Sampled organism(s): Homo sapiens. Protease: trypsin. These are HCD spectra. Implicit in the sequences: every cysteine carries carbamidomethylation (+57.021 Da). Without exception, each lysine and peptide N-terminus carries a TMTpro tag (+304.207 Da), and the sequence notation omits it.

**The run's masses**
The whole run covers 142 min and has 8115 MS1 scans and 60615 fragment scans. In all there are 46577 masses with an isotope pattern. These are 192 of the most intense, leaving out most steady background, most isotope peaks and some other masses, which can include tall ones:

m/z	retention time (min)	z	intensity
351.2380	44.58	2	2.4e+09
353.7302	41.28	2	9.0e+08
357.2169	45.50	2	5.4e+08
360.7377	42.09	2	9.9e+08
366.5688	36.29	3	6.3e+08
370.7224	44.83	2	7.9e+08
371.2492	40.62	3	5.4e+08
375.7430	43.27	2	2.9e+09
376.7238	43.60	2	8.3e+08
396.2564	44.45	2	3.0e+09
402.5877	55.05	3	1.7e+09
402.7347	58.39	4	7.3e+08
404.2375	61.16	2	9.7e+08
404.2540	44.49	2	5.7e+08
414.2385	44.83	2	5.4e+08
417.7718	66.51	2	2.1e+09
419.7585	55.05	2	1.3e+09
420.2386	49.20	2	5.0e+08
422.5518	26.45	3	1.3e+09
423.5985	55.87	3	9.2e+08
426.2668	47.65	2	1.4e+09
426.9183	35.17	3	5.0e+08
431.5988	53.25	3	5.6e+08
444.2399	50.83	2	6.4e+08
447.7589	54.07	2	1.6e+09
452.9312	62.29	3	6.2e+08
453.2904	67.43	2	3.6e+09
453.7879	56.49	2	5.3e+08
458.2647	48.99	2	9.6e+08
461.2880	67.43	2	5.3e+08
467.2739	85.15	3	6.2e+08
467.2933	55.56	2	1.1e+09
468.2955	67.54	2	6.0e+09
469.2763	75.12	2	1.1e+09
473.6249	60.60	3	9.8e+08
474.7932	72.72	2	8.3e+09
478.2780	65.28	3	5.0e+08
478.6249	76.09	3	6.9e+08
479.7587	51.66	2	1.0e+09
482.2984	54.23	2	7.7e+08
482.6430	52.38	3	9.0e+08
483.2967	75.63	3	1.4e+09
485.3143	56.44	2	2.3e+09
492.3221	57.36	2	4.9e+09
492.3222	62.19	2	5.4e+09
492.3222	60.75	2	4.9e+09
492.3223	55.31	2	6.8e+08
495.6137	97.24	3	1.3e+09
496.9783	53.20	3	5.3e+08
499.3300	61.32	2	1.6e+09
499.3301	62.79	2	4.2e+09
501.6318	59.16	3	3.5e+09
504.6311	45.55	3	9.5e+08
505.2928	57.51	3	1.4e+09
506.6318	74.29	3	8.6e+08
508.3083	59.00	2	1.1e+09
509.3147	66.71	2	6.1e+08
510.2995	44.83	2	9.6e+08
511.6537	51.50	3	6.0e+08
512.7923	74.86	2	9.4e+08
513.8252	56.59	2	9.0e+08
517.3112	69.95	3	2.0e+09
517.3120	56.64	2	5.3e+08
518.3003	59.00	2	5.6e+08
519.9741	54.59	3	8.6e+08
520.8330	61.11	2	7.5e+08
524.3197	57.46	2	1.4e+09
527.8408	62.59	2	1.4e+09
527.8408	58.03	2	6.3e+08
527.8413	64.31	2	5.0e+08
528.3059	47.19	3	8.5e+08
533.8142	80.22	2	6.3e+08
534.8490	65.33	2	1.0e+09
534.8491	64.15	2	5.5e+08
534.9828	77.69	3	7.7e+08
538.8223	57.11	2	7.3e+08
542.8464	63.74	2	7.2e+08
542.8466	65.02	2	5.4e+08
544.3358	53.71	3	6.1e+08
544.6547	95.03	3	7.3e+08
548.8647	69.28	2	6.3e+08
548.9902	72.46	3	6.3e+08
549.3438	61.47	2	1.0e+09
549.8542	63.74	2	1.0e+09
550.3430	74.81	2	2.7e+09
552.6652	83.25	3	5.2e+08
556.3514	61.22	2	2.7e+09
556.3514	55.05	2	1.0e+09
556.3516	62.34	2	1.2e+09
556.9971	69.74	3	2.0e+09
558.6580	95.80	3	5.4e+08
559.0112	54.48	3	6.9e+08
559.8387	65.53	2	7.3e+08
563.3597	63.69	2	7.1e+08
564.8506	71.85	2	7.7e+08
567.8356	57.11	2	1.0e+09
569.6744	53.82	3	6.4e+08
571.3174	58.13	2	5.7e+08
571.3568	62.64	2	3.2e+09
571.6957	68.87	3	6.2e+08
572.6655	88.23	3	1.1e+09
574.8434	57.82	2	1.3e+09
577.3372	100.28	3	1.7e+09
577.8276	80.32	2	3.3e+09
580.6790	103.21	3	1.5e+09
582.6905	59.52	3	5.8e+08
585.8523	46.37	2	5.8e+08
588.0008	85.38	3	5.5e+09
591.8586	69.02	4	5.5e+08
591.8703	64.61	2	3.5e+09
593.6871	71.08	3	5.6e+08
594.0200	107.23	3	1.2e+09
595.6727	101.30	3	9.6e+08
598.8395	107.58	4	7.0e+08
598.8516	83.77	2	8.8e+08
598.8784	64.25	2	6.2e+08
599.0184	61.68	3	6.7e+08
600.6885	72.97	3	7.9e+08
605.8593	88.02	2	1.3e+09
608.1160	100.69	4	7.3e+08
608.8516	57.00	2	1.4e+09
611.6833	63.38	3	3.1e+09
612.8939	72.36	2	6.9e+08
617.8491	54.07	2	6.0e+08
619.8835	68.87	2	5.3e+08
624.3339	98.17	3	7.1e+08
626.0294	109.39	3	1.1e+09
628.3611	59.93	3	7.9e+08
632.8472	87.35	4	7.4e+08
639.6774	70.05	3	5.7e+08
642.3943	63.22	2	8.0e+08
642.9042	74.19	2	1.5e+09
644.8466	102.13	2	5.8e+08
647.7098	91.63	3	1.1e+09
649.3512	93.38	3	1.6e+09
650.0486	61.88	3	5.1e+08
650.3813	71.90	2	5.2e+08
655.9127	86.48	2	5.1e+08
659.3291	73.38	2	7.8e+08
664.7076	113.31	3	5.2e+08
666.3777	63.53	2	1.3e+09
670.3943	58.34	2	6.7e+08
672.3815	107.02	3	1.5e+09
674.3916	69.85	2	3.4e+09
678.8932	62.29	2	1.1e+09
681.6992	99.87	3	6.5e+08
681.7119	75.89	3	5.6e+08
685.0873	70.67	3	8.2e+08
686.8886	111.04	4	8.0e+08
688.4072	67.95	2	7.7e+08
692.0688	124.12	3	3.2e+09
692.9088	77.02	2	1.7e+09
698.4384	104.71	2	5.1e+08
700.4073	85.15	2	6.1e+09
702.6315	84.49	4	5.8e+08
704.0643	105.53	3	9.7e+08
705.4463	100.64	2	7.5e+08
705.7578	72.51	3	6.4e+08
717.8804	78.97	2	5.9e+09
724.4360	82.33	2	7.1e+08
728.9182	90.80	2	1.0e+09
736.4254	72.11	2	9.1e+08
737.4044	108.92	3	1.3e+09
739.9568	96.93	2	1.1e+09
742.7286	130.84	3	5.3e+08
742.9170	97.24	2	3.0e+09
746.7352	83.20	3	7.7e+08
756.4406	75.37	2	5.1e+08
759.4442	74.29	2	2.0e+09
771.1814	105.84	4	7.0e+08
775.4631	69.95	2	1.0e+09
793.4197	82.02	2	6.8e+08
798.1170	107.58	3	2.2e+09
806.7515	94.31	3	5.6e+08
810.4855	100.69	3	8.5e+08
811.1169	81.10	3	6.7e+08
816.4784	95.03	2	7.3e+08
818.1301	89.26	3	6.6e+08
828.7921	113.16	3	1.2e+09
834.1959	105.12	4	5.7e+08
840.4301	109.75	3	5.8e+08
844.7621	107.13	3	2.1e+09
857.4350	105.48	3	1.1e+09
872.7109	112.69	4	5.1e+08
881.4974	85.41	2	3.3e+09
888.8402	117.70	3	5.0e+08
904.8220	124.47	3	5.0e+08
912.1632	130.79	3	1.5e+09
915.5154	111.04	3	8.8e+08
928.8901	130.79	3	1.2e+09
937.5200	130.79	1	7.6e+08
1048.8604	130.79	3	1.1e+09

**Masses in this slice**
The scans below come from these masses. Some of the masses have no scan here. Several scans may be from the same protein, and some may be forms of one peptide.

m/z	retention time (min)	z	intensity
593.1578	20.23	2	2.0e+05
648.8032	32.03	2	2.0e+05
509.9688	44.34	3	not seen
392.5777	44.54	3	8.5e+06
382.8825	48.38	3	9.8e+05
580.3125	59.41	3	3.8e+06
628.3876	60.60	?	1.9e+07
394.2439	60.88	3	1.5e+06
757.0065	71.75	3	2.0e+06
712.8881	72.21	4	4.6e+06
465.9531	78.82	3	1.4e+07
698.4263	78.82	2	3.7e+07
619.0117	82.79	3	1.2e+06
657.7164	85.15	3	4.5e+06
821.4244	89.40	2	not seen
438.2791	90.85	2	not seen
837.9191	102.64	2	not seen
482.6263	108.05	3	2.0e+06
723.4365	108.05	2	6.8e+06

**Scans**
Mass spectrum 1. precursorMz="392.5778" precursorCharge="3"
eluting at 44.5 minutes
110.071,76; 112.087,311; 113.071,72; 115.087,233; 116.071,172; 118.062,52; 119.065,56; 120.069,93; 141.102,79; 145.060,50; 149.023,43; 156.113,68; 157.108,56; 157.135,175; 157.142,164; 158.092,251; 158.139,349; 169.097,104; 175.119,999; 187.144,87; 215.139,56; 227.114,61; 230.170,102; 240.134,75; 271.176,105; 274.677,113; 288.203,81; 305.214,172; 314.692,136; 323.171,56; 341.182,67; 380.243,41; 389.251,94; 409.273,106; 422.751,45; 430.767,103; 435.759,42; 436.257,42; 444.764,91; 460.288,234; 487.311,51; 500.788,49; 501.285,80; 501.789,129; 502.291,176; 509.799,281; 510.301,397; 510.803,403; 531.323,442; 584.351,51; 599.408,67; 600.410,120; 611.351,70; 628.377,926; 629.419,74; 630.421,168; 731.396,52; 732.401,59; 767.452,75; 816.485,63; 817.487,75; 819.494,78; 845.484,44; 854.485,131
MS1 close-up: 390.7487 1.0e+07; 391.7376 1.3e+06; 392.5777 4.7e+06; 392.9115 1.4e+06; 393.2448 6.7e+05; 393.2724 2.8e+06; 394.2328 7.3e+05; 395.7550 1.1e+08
Fragment ions: y1+ (175.119), y2+ (288.203), y3+ (389.251), y4+ (460.288), y5+ (531.323), y6+ (628.377), y6++ (314.692), b2++ (274.677), b6++ (444.764), y1-H2O+ (157.108), y1-NH3+ (158.092), y2-NH3+ (271.176), y6-NH3+ (611.351), y7-NH3+ (767.452), b6-H2O++ (435.759), int PAA (240.134), int PAAT (341.182), immonium R-NH3 (112.087), tag ion (305.214), b6-H2O++ isotope (436.257)
Best candidate: SRPAATLR
ID confidence: 99%

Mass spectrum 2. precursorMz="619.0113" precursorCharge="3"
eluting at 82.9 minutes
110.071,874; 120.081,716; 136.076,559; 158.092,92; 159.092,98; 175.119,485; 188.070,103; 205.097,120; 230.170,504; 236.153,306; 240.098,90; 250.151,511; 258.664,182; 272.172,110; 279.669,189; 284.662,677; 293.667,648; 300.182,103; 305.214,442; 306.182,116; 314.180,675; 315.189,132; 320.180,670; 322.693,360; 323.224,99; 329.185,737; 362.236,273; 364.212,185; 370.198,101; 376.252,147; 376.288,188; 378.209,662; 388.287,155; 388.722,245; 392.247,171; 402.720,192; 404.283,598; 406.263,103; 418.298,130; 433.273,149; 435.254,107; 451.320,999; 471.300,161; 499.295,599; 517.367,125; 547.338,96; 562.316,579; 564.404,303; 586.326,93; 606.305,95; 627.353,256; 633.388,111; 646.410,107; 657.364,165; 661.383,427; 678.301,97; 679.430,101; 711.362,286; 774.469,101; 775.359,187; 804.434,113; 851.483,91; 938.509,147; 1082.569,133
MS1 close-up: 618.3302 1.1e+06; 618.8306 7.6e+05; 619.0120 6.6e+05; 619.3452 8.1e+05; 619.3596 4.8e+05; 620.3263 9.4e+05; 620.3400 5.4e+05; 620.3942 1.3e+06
Fragment ions: y1+ (451.320), y2+ (564.404), y3+ (679.430), y5+ (851.483), y6+ (938.509), b1+ (362.236), b2+ (499.295), b2++ (250.151), b3+ (586.326), b3++ (293.667), b4+ (657.364), b4++ (329.185), b5+ (804.434), b5++ (402.720), b3-H2O++ (284.662), b4-H2O++ (320.180), a2+ (471.300), immonium H (110.071), immonium F (120.081), tag ion (305.214)
Best candidate: GHSAFLSGDDLK
ID confidence: 99%

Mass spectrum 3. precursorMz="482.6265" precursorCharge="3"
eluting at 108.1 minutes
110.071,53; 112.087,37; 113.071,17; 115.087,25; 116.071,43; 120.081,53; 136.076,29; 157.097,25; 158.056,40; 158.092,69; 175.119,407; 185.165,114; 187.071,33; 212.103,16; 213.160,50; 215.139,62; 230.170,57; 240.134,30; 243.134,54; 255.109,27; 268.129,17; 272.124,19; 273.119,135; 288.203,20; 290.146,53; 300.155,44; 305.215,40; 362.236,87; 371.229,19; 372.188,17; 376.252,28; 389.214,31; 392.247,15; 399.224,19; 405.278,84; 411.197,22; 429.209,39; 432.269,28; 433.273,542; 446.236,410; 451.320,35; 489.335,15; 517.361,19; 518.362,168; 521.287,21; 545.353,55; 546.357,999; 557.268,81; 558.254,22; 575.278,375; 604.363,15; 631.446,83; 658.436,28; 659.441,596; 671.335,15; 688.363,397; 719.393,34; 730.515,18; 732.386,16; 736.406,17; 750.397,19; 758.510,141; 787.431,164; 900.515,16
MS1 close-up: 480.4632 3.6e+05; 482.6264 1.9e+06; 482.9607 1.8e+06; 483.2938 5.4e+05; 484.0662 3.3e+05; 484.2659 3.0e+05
Fragment ions: y1+ (175.119), y2+ (290.146), y3+ (389.214), y4+ (446.236), y5+ (575.278), y6+ (688.363), y7+ (787.431), y8+ (900.515), b1+ (362.236), b2+ (433.273), b3+ (546.357), b4+ (659.441), b5+ (758.510), y1-NH3+ (158.092), y2-NH3+ (273.119), y3-NH3+ (372.188), y4-NH3+ (429.209), y5-H2O+ (557.268), y5-NH3+ (558.254), y6-NH3+ (671.335), a2+ (405.278), a3+ (518.362), a4+ (631.446), a5+ (730.515), int GV (157.097), int IV-CO (185.165), int EG (187.071), int IV (213.160), int LE-CO (215.139), int LE (243.134), int GVD (272.124), int LEG (300.155), int VLEG (399.224), immonium R-NH3 (112.087), tag ion (305.215)
Best candidate: GALIVLEGVDR
ID confidence: 99%

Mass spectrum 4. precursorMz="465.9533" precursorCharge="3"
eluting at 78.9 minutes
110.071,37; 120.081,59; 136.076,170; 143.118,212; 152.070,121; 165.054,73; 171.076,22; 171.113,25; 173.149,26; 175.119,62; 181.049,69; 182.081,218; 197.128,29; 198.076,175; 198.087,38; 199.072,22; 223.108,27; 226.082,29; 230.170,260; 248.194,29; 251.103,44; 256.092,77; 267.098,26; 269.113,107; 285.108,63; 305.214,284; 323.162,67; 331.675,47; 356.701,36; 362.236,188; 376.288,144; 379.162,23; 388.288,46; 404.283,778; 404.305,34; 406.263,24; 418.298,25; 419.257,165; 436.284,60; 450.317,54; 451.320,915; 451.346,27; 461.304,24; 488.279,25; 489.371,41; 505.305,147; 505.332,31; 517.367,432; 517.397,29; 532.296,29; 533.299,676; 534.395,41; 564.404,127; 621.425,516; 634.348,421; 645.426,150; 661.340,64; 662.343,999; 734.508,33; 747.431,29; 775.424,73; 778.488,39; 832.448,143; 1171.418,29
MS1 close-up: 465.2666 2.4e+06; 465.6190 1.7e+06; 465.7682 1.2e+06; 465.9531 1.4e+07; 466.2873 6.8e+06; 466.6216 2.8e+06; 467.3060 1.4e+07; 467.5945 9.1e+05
Fragment ions: y1+ (451.320), y2+ (564.404), y3+ (621.425), y4+ (734.508), b1+ (362.236), b2+ (419.257), b3+ (533.299), b4+ (662.343), b5+ (775.424), b6+ (832.448), a3+ (505.305), a4+ (634.348), a5+ (747.431), int LG-CO (143.118), int LG (171.113), tag ion (305.214)
Best candidate: GGNELGLK
ID confidence: 99%

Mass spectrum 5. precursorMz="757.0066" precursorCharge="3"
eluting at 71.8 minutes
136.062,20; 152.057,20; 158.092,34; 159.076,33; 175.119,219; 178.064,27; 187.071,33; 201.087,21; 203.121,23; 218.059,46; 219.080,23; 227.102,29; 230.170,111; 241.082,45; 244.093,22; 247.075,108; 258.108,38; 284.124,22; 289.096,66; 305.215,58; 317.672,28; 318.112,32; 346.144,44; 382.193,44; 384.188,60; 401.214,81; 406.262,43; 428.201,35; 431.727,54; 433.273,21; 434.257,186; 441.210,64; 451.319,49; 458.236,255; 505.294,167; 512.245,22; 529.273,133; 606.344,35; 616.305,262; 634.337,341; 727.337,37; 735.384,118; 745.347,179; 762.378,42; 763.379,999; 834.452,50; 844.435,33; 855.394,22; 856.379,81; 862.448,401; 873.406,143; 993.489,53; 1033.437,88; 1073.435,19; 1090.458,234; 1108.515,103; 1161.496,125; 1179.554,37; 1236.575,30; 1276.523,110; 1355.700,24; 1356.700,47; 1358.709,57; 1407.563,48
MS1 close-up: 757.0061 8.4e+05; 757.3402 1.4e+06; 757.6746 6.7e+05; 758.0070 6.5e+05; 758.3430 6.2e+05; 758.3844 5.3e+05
Fragment ions: y1+ (175.119), y3+ (401.214), y4+ (458.236), y5+ (529.273), y6+ (616.305), y7+ (745.347), y8+ (873.406), y9+ (1033.437), y10+ (1090.458), y11+ (1161.496), y12+ (1276.523), y13+ (1407.563), b1+ (434.257), b2+ (505.294), b3+ (634.337), b4+ (763.379), b5+ (862.448), b6+ (993.489), b7+ (1108.515), b8+ (1179.554), b9+ (1236.575), y1-NH3+ (158.092), y3-NH3+ (384.188), y4-NH3+ (441.210), y5-NH3+ (512.245), y7-H2O+ (727.337), y8-H2O+ (855.394), y8-NH3+ (856.379), y8-H2O++ (428.201), y10-NH3+ (1073.435), b5-H2O+ (844.435), a1+ (406.262), a3+ (606.344), a4+ (735.384), a5+ (834.452), int SA (159.076), int DA (187.071), int AE (201.087), int GC (218.059), int MD-CO (219.080), int PE (227.102), int DAG (244.093), int MD (247.075), int QE (258.108), int GPE (284.124), int CQ (289.096), int MDA (318.112), int VMD (346.144), tag ion (305.215)
Best candidate: EAEEVMDAGCQESAGPER
ID confidence: 99%

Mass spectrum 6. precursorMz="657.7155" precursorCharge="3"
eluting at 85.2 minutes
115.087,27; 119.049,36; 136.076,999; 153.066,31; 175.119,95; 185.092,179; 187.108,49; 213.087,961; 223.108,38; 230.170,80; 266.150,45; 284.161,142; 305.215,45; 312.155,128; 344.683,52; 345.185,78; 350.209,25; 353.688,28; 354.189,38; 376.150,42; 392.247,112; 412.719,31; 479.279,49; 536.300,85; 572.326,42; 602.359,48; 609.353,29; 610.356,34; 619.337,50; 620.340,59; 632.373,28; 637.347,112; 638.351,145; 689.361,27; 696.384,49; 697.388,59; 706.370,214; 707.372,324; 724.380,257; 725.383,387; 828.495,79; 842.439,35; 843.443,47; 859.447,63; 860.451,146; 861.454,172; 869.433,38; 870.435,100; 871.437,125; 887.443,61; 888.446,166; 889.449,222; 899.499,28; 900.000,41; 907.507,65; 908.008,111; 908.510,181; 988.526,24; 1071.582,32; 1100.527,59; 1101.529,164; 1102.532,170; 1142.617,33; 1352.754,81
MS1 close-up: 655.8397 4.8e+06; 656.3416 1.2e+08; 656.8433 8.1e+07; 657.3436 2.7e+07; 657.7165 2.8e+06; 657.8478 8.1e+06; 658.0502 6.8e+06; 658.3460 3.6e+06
Fragment ions: y1+ (175.119), y6+ (632.373), y8+ (828.495), y11+ (1071.582), y12+ (1142.617), y14+ (1352.754), b1+ (392.247), b9++ (572.326), b3-NH3+ (602.359), b4-NH3++ (350.209), tag ion (305.215)
Best candidate: SARPLAGGEPVSLGSLR
ID confidence: 90%

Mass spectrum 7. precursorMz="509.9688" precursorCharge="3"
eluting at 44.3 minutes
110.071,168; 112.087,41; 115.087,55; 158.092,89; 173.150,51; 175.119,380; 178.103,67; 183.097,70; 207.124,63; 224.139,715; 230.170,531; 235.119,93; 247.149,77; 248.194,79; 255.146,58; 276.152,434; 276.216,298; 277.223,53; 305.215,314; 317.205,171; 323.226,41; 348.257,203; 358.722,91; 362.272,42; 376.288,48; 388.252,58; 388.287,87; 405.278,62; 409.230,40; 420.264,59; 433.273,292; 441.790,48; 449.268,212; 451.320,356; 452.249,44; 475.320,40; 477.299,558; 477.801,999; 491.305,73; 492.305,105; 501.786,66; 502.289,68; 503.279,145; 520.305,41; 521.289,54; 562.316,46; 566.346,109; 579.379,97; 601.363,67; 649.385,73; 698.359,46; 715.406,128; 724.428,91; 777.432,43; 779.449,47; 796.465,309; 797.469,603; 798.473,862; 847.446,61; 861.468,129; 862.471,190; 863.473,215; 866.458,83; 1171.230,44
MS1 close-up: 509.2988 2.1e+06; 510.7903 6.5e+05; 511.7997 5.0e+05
Fragment ions: y1+ (451.320), y2+ (579.379), y3++ (358.722), b1+ (433.273), b3+ (601.363), b4+ (715.406), y4-NH3+ (796.465), a1+ (405.278), immonium H (110.071), tag ion (305.215)
Best candidate: QPANPHQK
ID confidence: 90%

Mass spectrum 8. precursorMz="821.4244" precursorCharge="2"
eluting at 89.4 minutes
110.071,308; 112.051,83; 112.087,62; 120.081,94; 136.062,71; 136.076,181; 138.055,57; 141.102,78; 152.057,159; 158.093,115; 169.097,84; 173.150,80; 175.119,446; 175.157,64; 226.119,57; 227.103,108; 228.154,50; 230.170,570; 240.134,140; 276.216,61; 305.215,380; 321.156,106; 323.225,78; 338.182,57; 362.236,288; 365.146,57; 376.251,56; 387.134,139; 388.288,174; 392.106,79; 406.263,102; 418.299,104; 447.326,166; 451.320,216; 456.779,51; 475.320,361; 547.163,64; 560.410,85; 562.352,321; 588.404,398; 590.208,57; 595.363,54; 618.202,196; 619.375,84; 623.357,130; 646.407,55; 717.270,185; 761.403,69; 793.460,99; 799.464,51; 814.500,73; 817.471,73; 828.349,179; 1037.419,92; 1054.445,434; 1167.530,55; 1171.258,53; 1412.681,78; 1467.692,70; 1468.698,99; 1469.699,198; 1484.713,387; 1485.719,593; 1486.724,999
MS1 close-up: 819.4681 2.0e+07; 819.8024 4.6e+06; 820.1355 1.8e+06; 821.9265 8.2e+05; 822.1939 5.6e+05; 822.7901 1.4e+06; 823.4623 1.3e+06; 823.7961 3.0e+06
Fragment ions: y1+ (175.119), y2+ (338.182), y6+ (828.349), y8+ (1054.445), y9+ (1167.530), b1+ (362.236), b2+ (475.320), b3+ (588.404), b5+ (814.500), y1-NH3+ (158.093), y2-NH3+ (321.156), y8-NH3+ (1037.419), a2+ (447.326), a3+ (560.410), int PEC (387.134), int CCA (392.106), int PECC (547.163), int PECCA (618.202), int PECCAV (717.270), immonium R-NH3 (112.087), immonium Y (136.076), tag ion (305.215)
Best candidate: GLIPECCAVYR
ID confidence: 99%

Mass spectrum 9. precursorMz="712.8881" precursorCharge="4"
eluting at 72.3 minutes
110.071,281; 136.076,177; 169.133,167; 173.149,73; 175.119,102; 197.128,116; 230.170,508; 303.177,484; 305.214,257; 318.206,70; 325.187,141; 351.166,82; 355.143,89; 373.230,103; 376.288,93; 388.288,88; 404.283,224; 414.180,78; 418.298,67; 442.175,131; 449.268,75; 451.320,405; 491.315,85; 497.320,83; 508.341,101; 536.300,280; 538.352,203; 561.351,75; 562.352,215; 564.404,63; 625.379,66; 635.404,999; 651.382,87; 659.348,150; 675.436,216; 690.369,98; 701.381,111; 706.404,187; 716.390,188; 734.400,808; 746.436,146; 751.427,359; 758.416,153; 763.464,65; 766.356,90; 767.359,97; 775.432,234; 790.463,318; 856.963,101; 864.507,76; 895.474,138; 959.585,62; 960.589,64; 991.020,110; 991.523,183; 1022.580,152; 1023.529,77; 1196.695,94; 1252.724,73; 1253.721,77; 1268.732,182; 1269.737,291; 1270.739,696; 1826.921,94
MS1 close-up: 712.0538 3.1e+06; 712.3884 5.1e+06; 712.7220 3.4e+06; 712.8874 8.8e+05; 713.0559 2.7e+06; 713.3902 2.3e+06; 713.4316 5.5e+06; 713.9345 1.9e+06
Fragment ions: y1+ (175.119), y2+ (303.177), y5+ (659.348), y6+ (758.416), y7+ (895.474), y8+ (1023.529), b3++ (497.320), b4++ (561.351), b5++ (625.379), b8++ (775.432), b9++ (856.963), immonium H (110.071), immonium Y (136.076), tag ion (305.214)
Best candidate: KQQQQEGNYLQHVQLDQR
ID confidence: 99%
Likely also present: GSSPTPPCSPVQPSK, 3+, precursor 712.05. Ions: b2+ (449.268), y1+ (451.320), b3+ (536.300), y2+ (538.352), y3+ (635.404), b5+ (734.400), y4+ (763.464), y6+ (959.585)

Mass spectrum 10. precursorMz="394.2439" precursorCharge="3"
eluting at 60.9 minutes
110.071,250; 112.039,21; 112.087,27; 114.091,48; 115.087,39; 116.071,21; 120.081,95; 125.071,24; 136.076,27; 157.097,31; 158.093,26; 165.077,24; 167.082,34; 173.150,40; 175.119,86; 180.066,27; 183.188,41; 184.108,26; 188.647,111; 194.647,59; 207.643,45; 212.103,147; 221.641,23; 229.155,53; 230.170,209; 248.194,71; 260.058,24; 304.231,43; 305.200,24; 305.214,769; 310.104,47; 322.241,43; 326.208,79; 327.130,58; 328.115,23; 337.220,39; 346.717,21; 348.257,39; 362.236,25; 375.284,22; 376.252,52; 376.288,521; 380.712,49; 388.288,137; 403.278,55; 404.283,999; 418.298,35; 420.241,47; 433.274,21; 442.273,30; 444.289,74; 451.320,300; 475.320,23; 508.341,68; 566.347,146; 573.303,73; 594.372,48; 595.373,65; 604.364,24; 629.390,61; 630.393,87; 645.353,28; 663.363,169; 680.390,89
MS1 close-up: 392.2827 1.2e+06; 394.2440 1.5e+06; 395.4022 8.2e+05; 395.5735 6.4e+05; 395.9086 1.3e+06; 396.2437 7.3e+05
Fragment ions: nothing assigned
Best candidate: not identified

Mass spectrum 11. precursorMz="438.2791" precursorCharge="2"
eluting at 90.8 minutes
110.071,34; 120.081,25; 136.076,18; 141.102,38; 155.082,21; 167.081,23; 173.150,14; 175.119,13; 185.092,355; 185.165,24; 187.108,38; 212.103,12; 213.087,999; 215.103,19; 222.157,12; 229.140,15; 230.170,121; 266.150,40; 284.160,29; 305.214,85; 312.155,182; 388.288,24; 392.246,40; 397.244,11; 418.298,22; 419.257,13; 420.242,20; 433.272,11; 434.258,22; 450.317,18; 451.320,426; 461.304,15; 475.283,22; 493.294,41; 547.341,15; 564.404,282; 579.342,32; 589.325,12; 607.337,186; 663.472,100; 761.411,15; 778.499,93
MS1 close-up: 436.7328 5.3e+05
Fragment ions: nothing assigned
Best candidate: no confident match

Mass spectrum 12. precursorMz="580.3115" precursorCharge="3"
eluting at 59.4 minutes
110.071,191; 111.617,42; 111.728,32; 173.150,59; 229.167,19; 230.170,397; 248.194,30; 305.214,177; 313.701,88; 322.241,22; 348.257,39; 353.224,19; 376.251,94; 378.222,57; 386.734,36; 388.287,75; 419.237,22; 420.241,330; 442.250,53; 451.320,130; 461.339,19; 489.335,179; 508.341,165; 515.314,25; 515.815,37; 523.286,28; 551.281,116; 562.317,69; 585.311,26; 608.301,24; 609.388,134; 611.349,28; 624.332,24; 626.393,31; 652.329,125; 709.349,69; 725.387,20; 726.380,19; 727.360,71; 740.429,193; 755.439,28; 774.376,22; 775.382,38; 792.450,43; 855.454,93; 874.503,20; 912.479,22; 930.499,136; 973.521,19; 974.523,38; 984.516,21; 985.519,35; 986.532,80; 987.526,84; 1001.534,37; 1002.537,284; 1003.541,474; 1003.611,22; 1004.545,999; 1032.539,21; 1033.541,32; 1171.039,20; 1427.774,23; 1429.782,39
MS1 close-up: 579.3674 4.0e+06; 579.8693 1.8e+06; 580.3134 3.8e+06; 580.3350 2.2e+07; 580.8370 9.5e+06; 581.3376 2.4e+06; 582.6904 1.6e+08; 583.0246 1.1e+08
Fragment ions: y1+ (451.320), y2+ (611.349), y3+ (725.387), b1+ (376.251), b2+ (489.335), b3+ (626.393), b3++ (313.701), b4+ (755.439), b4++ (378.222), b5++ (442.250), a1+ (348.257), a2+ (461.339), immonium H (110.071), tag ion (305.214)
Best candidate: AIHEQMNCK
ID confidence: 99%

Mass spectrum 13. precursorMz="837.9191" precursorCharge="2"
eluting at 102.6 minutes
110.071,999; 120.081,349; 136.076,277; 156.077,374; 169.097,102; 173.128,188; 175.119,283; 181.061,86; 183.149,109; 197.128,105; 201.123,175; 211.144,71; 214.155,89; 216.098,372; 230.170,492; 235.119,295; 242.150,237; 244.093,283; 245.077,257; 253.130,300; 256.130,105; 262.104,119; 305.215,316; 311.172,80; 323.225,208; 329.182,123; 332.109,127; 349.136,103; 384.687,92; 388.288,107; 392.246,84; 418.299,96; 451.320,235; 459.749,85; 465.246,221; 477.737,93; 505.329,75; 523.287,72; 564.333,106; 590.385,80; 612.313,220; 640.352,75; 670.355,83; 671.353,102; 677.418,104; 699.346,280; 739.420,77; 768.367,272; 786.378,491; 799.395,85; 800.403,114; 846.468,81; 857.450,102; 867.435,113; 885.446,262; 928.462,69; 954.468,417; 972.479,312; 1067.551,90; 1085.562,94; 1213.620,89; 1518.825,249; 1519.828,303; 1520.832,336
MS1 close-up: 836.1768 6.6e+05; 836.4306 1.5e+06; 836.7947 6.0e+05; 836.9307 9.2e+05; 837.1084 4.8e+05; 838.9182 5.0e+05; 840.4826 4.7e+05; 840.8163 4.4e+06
Fragment ions: y2+ (262.104), y3+ (349.136), b1+ (465.246), b2+ (612.313), b3+ (699.346), b4+ (786.378), b5+ (885.446), b6+ (972.479), b7+ (1085.562), b8+ (1213.620), y2-H2O+ (244.093), y2-NH3+ (245.077), y3-NH3+ (332.109), b4-H2O+ (768.367), b5-H2O+ (867.435), b6-H2O+ (954.468), b7-H2O+ (1067.551), a3+ (671.353), a5+ (857.450), int SLQ-H2O (311.172), int SLQ (329.182), immonium F (120.081), tag ion (305.215)
Best candidate: CFSSVSLQLSQD
ID confidence: 99%

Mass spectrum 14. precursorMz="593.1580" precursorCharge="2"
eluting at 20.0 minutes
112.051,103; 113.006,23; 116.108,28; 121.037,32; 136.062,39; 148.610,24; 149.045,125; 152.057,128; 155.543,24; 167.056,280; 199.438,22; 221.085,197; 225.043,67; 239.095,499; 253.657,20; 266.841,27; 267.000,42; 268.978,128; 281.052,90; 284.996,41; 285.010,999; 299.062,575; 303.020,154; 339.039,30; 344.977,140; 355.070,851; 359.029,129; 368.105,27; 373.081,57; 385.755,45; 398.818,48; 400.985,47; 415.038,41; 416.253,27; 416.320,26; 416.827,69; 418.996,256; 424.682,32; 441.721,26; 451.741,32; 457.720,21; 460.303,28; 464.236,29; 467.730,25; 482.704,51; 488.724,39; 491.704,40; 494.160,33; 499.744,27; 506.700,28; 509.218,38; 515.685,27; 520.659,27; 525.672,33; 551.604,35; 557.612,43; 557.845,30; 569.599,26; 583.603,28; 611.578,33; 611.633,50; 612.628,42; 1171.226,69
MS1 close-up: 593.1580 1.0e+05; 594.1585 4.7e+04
Fragment ions: nothing assigned
Best candidate: no peptide assigned

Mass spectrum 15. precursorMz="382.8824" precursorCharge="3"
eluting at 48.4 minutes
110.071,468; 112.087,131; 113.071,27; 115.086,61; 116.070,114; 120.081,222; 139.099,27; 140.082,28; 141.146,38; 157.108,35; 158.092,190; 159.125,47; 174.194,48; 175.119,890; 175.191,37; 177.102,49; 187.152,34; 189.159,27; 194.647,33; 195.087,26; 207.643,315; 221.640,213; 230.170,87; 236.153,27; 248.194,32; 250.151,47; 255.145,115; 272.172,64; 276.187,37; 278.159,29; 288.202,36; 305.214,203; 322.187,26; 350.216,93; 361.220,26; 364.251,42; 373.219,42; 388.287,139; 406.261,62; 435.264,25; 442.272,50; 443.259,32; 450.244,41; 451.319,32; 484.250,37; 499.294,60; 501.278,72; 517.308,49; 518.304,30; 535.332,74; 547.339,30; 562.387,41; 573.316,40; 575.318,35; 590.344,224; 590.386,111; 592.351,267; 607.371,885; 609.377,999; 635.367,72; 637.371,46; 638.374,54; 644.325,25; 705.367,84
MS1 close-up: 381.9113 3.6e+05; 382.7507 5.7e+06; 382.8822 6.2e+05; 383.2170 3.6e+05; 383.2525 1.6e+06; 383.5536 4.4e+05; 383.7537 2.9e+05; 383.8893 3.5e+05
Fragment ions: y1+ (175.119), y2+ (272.172), y3+ (373.219), y4+ (501.278), y6+ (705.367), b1+ (442.272), b1++ (221.640), b2+ (499.294), b2++ (250.151), y1-H2O+ (157.108), y1-NH3+ (158.092), y2-NH3+ (255.145), y4-NH3+ (484.250), immonium H (110.071), immonium R-NH3 (112.087), immonium F (120.081), tag ion (305.214)
Best candidate: HGFQTPR
ID confidence: 99%

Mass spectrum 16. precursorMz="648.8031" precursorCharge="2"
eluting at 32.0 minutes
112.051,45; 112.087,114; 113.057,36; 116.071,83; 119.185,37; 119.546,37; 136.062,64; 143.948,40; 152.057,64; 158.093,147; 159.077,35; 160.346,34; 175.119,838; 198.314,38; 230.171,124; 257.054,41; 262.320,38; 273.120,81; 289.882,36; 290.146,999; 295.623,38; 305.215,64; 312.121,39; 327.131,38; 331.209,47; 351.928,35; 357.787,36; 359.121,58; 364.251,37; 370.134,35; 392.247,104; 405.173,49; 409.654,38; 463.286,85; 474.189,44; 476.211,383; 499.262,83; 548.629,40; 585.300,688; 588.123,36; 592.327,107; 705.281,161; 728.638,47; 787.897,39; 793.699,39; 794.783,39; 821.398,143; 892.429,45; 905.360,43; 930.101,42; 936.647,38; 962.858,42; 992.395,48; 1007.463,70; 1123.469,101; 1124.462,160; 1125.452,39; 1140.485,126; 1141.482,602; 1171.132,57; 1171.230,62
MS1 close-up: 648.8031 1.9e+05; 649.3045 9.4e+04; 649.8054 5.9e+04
Fragment ions: y1+ (175.119), y2+ (290.146), y3+ (405.173), y4+ (476.211), y7+ (705.281), y9+ (905.360), b1+ (392.247), b2+ (463.286), b3+ (592.327), b6+ (821.398), b7+ (892.429), b8+ (1007.463), y1-NH3+ (158.093), y2-NH3+ (273.120), a1+ (364.251), int EGGD (359.121), immonium R-NH3 (112.087), tag ion (305.215)
Best candidate: SAEGGDADDR
ID confidence: 99%

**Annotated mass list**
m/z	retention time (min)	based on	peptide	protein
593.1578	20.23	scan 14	unknown	-
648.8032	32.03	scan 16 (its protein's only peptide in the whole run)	SAEGGDADDR	ATP2B2 (rests on one peptide)
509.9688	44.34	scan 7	QPANPHQK	FREM1
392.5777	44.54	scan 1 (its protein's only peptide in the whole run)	SRPAATLR	CADM4 (rests on one peptide)
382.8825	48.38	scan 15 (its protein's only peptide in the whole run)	HGFQTPR	EPG5 (rests on one peptide)
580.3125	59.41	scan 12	AIHEQMNCK	RBCK1
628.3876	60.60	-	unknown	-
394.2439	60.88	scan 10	unknown	-
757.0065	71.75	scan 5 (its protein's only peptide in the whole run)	EAEEVMDAGCQESAGPER	POP1 (rests on one peptide)
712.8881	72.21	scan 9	KQQQQEGNYLQHVQLDQR	RBCK1
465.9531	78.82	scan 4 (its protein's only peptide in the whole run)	GGNELGLK	LCMT1 (rests on one peptide)
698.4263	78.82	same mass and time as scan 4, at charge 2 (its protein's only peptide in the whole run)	GGNELGLK	LCMT1 (rests on one peptide)
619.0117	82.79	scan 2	GHSAFLSGDDLK	FREM1
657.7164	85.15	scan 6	SARPLAGGEPVSLGSLR	GPX1
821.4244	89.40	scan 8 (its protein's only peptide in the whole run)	GLIPECCAVYR	BRAF (rests on one peptide)
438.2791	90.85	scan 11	unknown	-
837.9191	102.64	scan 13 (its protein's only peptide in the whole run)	CFSSVSLQLSQD	CAV2 (rests on one peptide)
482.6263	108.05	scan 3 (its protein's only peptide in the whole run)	GALIVLEGVDR	DTYMK (rests on one peptide)
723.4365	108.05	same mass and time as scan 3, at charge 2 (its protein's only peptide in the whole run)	GALIVLEGVDR	DTYMK (rests on one peptide)

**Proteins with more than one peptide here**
- Scans 2 and 7: 2 peptides of FRAS1-related extracellular matrix protein 1 (FREM1, Q5H8C1). These scans cover residues 37-48 and 1210-1217 of its 2179 residues.
- Scans 9 and 12: 2 peptides of RanBP-type and C3HC4-type zinc finger-containing protein 1 (RBCK1, Q9BYM8). These scans cover residues 254-271 and 404-412 of its 510 residues.